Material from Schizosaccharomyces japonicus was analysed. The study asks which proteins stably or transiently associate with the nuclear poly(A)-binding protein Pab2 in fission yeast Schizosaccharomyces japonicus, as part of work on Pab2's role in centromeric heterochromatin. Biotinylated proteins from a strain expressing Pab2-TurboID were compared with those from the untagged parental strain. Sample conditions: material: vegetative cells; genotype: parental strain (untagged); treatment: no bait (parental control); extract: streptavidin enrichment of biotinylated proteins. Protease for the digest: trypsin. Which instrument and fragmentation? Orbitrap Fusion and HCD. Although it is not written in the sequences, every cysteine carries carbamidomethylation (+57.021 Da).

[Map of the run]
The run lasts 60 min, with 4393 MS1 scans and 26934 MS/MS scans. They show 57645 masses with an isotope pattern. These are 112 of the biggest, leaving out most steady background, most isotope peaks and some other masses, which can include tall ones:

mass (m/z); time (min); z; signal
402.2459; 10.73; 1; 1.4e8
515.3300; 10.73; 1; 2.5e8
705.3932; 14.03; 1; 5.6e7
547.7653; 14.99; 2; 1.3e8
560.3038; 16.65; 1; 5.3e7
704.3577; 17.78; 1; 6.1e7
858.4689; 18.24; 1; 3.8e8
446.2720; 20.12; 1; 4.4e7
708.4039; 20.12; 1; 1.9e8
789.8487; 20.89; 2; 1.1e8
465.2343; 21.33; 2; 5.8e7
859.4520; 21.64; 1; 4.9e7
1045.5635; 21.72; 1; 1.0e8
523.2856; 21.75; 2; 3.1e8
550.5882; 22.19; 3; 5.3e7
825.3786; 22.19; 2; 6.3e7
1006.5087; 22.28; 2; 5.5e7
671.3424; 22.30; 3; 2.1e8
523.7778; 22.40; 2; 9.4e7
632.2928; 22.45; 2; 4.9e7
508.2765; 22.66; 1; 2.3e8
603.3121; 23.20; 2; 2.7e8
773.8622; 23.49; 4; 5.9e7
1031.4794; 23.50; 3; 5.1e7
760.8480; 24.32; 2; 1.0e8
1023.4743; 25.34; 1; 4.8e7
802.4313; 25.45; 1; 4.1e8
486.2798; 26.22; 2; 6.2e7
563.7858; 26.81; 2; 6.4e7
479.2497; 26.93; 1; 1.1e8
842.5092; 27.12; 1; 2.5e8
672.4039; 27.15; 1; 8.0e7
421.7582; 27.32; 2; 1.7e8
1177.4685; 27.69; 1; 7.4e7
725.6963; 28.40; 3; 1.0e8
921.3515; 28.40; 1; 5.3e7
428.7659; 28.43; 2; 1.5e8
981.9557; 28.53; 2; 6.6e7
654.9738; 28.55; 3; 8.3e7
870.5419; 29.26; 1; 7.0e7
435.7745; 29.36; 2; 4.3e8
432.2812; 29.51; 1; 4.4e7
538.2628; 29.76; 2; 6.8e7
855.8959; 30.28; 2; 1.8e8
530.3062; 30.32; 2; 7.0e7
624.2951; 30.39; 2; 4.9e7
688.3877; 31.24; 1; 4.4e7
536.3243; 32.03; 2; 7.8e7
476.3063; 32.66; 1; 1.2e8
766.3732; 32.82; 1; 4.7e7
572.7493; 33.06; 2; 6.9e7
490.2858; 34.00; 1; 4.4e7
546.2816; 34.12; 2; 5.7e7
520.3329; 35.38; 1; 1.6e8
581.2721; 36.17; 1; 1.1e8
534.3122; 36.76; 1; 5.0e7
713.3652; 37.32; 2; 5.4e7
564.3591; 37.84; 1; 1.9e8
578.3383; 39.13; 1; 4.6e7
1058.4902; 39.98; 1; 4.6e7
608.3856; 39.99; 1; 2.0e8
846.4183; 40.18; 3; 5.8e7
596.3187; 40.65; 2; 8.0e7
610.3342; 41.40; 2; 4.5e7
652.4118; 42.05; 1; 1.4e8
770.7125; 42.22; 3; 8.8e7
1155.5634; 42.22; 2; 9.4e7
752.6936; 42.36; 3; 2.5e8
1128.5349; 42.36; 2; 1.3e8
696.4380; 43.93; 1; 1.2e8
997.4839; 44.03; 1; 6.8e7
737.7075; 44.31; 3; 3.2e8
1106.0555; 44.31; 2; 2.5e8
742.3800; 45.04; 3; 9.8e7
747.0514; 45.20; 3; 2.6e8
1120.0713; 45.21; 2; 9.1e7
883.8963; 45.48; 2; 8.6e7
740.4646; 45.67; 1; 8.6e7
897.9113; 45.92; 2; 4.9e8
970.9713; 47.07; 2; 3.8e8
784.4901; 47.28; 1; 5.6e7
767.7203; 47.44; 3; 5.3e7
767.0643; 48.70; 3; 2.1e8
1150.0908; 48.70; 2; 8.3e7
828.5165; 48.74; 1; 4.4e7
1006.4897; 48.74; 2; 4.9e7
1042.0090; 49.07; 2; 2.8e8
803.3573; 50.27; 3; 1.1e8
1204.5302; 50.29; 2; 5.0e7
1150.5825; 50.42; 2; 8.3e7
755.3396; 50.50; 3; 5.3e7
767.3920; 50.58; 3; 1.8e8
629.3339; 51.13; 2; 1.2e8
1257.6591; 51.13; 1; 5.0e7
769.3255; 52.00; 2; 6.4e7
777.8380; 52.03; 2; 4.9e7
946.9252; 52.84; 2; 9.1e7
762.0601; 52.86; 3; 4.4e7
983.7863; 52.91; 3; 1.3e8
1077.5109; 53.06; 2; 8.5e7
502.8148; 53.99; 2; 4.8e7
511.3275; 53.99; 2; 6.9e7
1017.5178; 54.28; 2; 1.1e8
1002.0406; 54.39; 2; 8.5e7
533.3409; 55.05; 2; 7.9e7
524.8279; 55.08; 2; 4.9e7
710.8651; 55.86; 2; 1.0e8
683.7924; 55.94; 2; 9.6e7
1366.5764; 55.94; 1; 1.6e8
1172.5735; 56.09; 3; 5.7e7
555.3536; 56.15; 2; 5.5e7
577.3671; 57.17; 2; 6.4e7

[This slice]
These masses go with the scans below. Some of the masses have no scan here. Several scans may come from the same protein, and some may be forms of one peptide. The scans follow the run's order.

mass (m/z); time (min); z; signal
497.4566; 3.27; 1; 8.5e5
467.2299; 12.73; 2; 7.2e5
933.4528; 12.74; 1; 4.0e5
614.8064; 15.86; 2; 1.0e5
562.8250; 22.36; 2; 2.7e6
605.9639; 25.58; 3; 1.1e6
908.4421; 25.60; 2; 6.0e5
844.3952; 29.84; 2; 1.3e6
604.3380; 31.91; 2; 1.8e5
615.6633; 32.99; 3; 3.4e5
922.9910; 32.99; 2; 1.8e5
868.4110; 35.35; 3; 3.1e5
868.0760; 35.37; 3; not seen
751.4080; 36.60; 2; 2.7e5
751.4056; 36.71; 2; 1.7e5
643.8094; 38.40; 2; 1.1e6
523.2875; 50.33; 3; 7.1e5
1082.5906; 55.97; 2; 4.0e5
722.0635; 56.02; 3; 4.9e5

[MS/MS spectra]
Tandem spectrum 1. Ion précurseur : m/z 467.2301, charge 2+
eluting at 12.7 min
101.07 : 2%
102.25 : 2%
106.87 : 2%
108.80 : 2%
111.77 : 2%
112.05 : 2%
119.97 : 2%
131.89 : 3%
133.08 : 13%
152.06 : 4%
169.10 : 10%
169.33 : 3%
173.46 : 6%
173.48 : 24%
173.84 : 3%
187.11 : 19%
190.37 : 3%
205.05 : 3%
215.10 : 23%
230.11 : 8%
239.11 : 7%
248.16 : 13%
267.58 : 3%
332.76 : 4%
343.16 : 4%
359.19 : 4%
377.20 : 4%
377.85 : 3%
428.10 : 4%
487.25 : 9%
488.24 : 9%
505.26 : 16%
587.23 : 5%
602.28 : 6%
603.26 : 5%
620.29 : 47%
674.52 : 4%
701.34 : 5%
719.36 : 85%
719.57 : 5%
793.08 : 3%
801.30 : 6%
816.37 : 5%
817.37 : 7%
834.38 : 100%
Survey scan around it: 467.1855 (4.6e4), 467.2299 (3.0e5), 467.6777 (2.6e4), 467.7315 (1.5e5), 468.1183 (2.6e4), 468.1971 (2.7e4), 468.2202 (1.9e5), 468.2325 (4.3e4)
Peptide matches: {"VDVDQETK": "99%"}
Source protein: 40S ribosomal protein S17 (rps17a, B6K640)
Annotated peaks:
- 101.07: imm. Q
- 187.11: a2
- 215.10: b2
- 248.16: y2
- 343.16: int(VDQ)
- 359.19: y3-H2O
- 377.20: y3
- 487.25: y4-H2O
- 488.24: y4-NH3
- 505.26: y4
- 602.28: y5-H2O
- 603.26: y5-NH3
- 620.29: y5
- 701.34: y6-H2O
- 719.36: y6
- 816.37: y7-H2O
- 834.38: y7

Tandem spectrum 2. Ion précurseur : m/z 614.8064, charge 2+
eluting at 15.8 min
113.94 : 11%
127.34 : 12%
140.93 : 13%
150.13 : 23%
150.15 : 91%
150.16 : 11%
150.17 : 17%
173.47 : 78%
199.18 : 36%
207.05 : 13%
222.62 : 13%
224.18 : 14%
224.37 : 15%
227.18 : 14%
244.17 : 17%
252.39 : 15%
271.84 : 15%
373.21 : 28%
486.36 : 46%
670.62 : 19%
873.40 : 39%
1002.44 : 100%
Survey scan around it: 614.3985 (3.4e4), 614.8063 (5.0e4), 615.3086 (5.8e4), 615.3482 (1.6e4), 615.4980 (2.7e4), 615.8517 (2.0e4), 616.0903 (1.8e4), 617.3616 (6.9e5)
Peptide matches: {"IIENEQEPEK": "75%"}
Source protein: 26S proteasome regulatory subunit 7 homolog (rpt1, B6JY30), if the peptide is right
Annotated peaks:
- 199.18: a2
- 227.18: b2
- 373.21: y3
- 873.40: y7
- 1002.44: y8

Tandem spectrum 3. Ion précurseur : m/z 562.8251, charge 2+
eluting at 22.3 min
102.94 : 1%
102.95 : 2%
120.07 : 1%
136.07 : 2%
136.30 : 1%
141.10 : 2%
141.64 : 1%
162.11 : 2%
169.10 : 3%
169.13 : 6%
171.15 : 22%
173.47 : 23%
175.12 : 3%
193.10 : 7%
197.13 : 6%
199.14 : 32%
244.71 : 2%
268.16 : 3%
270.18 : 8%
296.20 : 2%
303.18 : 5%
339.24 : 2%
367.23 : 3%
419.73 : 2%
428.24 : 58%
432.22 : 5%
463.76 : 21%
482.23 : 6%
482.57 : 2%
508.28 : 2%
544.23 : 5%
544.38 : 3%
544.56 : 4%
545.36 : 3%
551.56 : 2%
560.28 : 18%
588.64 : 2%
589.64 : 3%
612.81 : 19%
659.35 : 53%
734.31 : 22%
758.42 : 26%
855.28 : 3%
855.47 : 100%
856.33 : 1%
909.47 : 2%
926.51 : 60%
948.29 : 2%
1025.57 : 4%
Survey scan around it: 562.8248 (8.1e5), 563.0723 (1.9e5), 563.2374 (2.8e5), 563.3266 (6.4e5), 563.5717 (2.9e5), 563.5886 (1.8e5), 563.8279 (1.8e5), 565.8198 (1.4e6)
Peptide matches: {"VVAPVVQEQR": "99%"}
Source protein: 40S ribosomal protein S17 (rps17a, B6K640)
Annotated peaks:
- 141.10: int(AP-CO)
- 169.10: int(AP)
- 169.13: int(PV-CO)
- 171.15: a2
- 175.12: y1
- 197.13: int(PV)
- 199.14: b2
- 268.16: int(VAP)
- 270.18: b3
- 296.20: int(PVV)
- 303.18: y2
- 339.24: a4
- 367.23: b4
- 419.73: y7-NH3^2+
- 428.24: y7^2+
- 432.22: y3
- 463.76: y8^2+
- 560.28: y4
- 659.35: y5
- 758.42: y6
- 855.47: y7
- 909.47: y8-NH3
- 926.51: y8
- 1025.57: y9

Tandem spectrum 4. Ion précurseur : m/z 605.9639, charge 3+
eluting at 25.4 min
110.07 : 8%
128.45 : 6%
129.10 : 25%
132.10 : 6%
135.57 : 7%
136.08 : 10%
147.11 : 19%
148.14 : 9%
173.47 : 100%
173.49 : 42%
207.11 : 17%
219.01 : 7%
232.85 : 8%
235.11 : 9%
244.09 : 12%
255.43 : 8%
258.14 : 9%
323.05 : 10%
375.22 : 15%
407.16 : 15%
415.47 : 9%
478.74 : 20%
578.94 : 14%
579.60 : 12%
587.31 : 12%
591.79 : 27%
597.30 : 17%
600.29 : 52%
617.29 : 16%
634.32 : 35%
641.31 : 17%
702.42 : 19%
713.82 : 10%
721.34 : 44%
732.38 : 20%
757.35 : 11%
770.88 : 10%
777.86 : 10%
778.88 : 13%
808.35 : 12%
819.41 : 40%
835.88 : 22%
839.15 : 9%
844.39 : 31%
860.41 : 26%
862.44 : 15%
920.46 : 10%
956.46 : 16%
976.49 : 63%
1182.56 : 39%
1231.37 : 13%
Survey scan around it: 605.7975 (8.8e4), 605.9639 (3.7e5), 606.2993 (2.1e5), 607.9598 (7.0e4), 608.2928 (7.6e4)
Peptide matches: {"KDQYVPEHSELDVEK": "99%"}
Source protein: 40S ribosomal protein S17 (rps17a, B6K640)
Annotated peaks:
- 110.07: imm. H
- 129.10: y1-H2O
- 136.08: imm. Y
- 147.11: y1
- 244.09: int(DQ)
- 258.14: y2-H2O
- 375.22: y3
- 407.16: int(DQY)
- 478.74: y8^2+
- 591.79: y10^2+
- 600.29: prec-NH3^3+
- 617.29: b5-NH3
- 634.32: b5
- 641.31: y11^2+
- 721.34: b12^2+
- 732.38: y6
- 819.41: y7
- 835.88: y14-NH3^2+
- 844.39: y14^2+
- 860.41: b7
- 956.46: y8
- 1182.56: y10

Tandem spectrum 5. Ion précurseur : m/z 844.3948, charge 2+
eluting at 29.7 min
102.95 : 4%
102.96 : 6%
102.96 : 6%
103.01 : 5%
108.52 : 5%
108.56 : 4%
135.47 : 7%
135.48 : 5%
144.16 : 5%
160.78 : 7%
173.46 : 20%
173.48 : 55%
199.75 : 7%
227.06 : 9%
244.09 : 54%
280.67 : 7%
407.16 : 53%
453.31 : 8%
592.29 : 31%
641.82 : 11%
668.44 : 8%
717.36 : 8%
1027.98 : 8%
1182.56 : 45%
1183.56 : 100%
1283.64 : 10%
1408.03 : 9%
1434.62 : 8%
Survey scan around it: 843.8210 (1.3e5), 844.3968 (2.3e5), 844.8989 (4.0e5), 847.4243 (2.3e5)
Peptide matches: {"DQYVPEHSELDVEK": "60%"}
Source protein: 40S ribosomal protein S17 (rps17a, B6K640), if the peptide is right
Annotated peaks:
- 227.06: b2-NH3
- 244.09: b2
- 407.16: b3
- 1182.56: y10

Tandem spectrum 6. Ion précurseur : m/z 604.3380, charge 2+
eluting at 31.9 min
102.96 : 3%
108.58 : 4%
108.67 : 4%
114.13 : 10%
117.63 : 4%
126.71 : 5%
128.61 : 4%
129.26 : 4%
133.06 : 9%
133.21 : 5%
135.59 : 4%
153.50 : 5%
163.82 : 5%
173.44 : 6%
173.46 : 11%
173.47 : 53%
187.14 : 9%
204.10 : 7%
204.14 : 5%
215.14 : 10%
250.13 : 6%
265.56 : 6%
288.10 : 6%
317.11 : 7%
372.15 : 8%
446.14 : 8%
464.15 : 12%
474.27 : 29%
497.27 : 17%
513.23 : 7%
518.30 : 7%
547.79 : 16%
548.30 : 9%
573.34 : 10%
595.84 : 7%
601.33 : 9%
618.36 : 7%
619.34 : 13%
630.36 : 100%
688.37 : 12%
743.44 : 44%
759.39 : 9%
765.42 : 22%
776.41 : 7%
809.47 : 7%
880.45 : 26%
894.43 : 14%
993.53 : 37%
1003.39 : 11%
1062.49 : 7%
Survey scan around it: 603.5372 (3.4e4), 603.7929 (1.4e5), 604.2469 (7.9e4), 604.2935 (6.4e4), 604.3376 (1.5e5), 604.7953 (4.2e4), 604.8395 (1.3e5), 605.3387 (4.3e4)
Peptide matches: {"LTLDFQTNKK": "95%"}
Source protein: 40S ribosomal protein S17 (rps17a, B6K640)
Annotated peaks:
- 187.14: a2
- 215.14: b2
- 497.27: y8^2+
- 547.79: y9^2+
- 601.33: y5-NH3
- 618.36: y5
- 765.42: y6
- 880.45: y7
- 993.53: y8
Likely interfering peptide: DGSGM[Oxidation]IGVGELR (2+, m/z 603.79): b5 464.15, y4 474.27, y6 630.36, y7 743.44

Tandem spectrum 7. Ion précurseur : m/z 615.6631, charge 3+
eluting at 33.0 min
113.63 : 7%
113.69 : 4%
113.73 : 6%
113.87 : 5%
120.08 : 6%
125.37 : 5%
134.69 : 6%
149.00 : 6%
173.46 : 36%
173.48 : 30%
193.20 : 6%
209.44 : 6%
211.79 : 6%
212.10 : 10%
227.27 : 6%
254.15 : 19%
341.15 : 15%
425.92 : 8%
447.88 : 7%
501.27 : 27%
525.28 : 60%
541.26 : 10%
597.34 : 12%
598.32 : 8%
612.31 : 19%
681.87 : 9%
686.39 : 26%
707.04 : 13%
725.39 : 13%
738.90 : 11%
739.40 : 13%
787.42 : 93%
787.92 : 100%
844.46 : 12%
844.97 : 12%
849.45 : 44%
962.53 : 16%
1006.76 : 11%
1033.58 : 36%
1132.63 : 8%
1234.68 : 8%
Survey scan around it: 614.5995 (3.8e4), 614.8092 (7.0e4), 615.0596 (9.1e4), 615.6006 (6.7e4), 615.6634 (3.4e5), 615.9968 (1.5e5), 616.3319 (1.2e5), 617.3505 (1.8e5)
Peptide matches: {"ASLPNETVAIYGKPQEK": "99%"}
Source protein: Nascent polypeptide-associated complex subunit beta (btf3, B6JYR6)
Annotated peaks:
- 212.10: int(PN)
- 254.15: b3-H2O
- 341.15: int(PNE)
- 501.27: y4
- 525.28: y14^3+
- 612.31: b6
- 681.87: y12^2+
- 686.39: y6
- 738.90: y13^2+
- 739.40: y13^2+ isotope
- 787.42: y14^2+
- 787.92: y14^2+ isotope
- 849.45: y7
- 962.53: y8
- 1033.58: y9
- 1132.63: y10

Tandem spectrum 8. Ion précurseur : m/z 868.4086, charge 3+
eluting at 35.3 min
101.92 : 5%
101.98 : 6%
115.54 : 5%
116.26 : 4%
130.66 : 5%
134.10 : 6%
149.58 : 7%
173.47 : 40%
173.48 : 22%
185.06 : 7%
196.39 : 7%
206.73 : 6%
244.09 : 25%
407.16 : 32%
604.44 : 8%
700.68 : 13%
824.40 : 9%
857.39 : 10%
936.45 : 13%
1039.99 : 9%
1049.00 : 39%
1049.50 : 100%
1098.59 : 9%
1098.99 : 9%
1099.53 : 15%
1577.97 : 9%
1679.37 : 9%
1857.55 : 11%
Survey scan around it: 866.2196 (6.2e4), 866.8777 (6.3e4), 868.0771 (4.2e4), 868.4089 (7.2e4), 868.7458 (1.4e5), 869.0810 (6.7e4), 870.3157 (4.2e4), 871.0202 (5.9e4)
Peptide matches: {"DQYVPEHSELDVEKVDVDQETK via the M+1 peak": "35%", "DQYVPEHSELDVEKVDVDQ[Deamidated]ETK": "25%"}
Source protein: 40S ribosomal protein S17 (rps17a, B6K640), if the peptide is right
Annotated peaks (best match):
- 244.09: b2
- 407.16: b3
- 1039.99: y18-H2O^2+
- 1049.00: y18^2+
- 1049.50: b18^2+

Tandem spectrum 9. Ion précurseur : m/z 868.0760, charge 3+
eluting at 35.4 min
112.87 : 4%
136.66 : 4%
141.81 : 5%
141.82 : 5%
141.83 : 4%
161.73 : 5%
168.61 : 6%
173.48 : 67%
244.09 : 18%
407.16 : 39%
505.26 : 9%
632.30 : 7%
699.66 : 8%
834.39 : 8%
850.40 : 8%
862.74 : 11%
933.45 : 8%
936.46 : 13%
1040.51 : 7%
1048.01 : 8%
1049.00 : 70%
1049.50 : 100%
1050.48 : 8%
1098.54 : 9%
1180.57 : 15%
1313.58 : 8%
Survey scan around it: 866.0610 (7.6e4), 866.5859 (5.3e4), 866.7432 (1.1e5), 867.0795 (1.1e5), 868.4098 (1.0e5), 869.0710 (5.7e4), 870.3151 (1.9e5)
Peptide matches: {"DQYVPEHSELDVEKVDVDQETK": "90%"}
Source protein: 40S ribosomal protein S17 (rps17a, B6K640)
Annotated peaks:
- 244.09: b2
- 407.16: b3
- 505.26: y4
- 834.39: y7
- 933.45: y8
- 1049.00: y18^2+
- 1049.50: y18^2+ isotope
- 1098.54: y19^2+

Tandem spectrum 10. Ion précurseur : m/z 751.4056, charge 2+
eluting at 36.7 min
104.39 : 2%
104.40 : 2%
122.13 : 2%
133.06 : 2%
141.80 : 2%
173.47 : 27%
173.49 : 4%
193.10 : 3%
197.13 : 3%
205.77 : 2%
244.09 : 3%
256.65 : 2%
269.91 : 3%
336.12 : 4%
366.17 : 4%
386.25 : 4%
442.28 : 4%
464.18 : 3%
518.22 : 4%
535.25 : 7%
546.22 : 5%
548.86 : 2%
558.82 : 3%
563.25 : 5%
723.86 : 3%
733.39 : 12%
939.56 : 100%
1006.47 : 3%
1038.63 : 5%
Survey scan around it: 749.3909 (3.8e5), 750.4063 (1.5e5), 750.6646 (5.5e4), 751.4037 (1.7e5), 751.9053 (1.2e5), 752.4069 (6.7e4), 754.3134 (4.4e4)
Peptide matches: {"GYDQVPTTVVAPVR": "80%"}
Source protein: a variant or close relative of 40S ribosomal protein S17 (rps17a, B6K640), if the peptide is right
Annotated peaks:
- 193.10: a2
- 197.13: int(VP)
- 244.09: int(DQ)
- 336.12: b3
- 442.28: y4
- 464.18: b4
- 535.25: a5
- 546.22: b5-NH3
- 563.25: b5
- 939.56: y9
- 1038.63: y10

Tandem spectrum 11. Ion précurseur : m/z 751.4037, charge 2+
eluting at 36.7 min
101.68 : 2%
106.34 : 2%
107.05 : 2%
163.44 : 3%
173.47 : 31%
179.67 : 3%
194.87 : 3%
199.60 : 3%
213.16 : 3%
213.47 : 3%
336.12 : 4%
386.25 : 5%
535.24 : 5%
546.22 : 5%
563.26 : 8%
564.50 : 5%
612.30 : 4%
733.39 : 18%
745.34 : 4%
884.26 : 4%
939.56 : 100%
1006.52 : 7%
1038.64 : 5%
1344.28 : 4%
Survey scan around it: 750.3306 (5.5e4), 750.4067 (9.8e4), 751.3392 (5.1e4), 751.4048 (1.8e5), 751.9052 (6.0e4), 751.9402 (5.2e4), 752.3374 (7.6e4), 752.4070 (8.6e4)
Peptide matches: {"GYDQVPTTVVAPVR": "40%"}
Source protein: a variant or close relative of 40S ribosomal protein S17 (rps17a, B6K640), if the peptide is right
Annotated peaks:
- 336.12: b3
- 546.22: b5-NH3
- 563.26: b5
- 939.56: y9
- 1038.64: y10

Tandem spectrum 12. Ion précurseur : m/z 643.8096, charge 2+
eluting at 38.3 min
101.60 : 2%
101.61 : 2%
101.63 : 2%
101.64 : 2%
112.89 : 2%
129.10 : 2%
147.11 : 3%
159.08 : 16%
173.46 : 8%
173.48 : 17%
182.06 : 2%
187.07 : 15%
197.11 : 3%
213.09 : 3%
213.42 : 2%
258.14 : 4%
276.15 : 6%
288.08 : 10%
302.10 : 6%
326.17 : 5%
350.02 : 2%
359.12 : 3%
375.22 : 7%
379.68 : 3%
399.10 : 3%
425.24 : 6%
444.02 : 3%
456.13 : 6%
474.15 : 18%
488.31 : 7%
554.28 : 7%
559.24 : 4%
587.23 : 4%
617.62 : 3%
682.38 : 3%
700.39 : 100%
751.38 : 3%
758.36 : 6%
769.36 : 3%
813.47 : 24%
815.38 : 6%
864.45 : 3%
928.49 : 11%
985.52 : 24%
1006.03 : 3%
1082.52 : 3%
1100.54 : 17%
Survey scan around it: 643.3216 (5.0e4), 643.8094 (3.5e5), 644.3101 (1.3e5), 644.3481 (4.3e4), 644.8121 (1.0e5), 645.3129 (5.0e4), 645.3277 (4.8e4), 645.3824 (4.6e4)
Peptide matches: {"DADGDIPDLVEK": "99%"}
Source protein: Nascent polypeptide-associated complex subunit beta (btf3, B6JYR6)
Annotated peaks:
- 129.10: y1-H2O
- 147.11: y1
- 159.08: a2
- 187.07: b2
- 213.09: int(PD)
- 258.14: y2-H2O
- 276.15: y2
- 288.08: int(DGD)
- 302.10: b3
- 326.17: int(DIP)
- 359.12: b4
- 375.22: y3
- 425.24: int(PDLV)
- 456.13: b5-H2O
- 474.15: b5
- 488.31: y4
- 554.28: int(PDLVE)
- 559.24: a6
- 587.23: b6
- 682.38: y6-H2O
- 700.39: y6
- 813.47: y7
- 928.49: y8
- 985.52: y9
- 1100.54: y10

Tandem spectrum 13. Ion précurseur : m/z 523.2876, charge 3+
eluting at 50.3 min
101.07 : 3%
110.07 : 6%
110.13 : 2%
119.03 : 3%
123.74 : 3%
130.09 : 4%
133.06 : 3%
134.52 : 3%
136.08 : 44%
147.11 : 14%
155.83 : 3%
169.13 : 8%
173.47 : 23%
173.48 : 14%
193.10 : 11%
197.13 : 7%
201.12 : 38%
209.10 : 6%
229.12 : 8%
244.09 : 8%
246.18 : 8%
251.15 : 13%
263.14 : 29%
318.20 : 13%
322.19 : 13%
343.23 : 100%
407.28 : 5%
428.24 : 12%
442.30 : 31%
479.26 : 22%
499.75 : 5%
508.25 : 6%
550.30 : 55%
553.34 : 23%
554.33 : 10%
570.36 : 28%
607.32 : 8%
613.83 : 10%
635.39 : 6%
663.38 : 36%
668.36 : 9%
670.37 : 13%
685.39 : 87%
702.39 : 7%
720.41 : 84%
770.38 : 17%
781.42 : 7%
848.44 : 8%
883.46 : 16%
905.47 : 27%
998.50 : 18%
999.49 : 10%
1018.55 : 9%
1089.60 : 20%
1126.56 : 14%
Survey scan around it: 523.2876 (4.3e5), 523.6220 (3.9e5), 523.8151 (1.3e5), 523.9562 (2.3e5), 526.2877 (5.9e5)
Peptide matches: {"DLLHALGYDQVPVK": "99%"}
Source protein: 40S ribosomal protein S17 (rps17a, B6K640)
Annotated peaks:
- 101.07: imm. Q
- 110.07: imm. H
- 130.09: y1-NH3
- 136.08: imm. Y
- 147.11: y1
- 169.13: int(VP-CO)
- 197.13: int(VP)
- 201.12: a2
- 209.10: int(HA)
- 229.12: b2
- 244.09: int(DQ)
- 246.18: y2
- 251.15: int(LH)
- 322.19: int(LHA)
- 343.23: y3
- 442.30: y4
- 479.26: b4
- 499.75: b9^2+
- 550.30: b5
- 553.34: y5-NH3
- 570.36: y5
- 613.83: y11^2+
- 635.39: a6
- 663.38: b6
- 668.36: y6-NH3
- 670.37: y12^2+
- 685.39: y6
- 702.39: b7-H2O
- 720.41: b7
- 848.44: y7
- 883.46: b8
- 905.47: y8
- 998.50: b9
- 1018.55: y9
- 1089.60: y10
- 1126.56: b10

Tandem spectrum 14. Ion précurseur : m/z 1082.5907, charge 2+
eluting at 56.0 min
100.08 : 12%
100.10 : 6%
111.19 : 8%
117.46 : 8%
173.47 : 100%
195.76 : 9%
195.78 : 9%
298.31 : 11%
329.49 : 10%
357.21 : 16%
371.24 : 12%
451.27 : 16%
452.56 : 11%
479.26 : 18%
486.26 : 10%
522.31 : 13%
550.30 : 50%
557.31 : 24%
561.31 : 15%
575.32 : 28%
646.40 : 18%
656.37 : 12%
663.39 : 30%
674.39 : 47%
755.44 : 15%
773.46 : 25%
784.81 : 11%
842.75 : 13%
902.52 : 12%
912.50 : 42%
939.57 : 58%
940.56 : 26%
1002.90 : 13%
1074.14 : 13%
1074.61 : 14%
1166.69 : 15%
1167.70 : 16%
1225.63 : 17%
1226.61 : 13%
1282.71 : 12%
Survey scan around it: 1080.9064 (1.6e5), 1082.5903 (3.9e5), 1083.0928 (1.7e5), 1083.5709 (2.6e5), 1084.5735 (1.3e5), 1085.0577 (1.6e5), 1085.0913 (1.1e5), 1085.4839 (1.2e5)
Peptide matches: {"DLLHALGYDQVPTTVVAPVR": "90%"}
Source protein: a variant or close relative of 40S ribosomal protein S17 (rps17a, B6K640)
Annotated peaks:
- 371.24: y3
- 451.27: a4
- 479.26: b4
- 522.31: a5
- 550.30: b5
- 663.39: b6
- 939.57: y9
- 1166.69: y11
- 1167.70: y11 isotope
- 1225.63: b11

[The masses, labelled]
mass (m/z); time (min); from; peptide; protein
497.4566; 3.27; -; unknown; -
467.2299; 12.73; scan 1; VDVDQETK; rps17a
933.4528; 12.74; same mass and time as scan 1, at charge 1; VDVDQETK; rps17a
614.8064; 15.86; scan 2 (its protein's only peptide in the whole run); IIENEQEPEK (uncertain); rpt1, if the peptide is right (rests on one peptide)
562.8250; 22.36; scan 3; VVAPVVQEQR; rps17a
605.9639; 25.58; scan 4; KDQYVPEHSELDVEK; rps17a
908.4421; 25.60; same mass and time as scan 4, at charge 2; KDQYVPEHSELDVEK; rps17a
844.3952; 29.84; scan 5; DQYVPEHSELDVEK (uncertain); rps17a, if the peptide is right
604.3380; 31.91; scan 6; LTLDFQTNKK; rps17a
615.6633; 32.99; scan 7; ASLPNETVAIYGKPQEK; btf3
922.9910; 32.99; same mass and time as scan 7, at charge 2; ASLPNETVAIYGKPQEK; btf3
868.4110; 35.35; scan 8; DQYVPEHSELDVEKVDVDQETK via the M+1 peak (only a guess); rps17a, if the peptide is right
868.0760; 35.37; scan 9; DQYVPEHSELDVEKVDVDQETK; rps17a
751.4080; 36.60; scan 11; GYDQVPTTVVAPVR (only a guess); a variant or close relative of rps17a, if the peptide is right
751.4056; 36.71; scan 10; GYDQVPTTVVAPVR (uncertain); a variant or close relative of rps17a, if the peptide is right
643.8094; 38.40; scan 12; DADGDIPDLVEK; btf3
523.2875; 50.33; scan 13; DLLHALGYDQVPVK; rps17a
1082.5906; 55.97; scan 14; DLLHALGYDQVPTTVVAPVR; a variant or close relative of rps17a
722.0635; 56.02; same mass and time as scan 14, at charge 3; DLLHALGYDQVPTTVVAPVR; a variant or close relative of rps17a

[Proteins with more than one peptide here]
- Scans 1, 3, 4, 6, 9, 13 and 14: 7 peptides of 40S ribosomal protein S17 (rps17a, B6K640) or of its close relatives. Scans 5, 8, 10 and 11 may belong here too.
- Scans 7 and 12: 2 peptides of Nascent polypeptide-associated complex subunit beta (btf3, B6JYR6). These scans cover residues 78-94 and 136-147 of its 152 residues.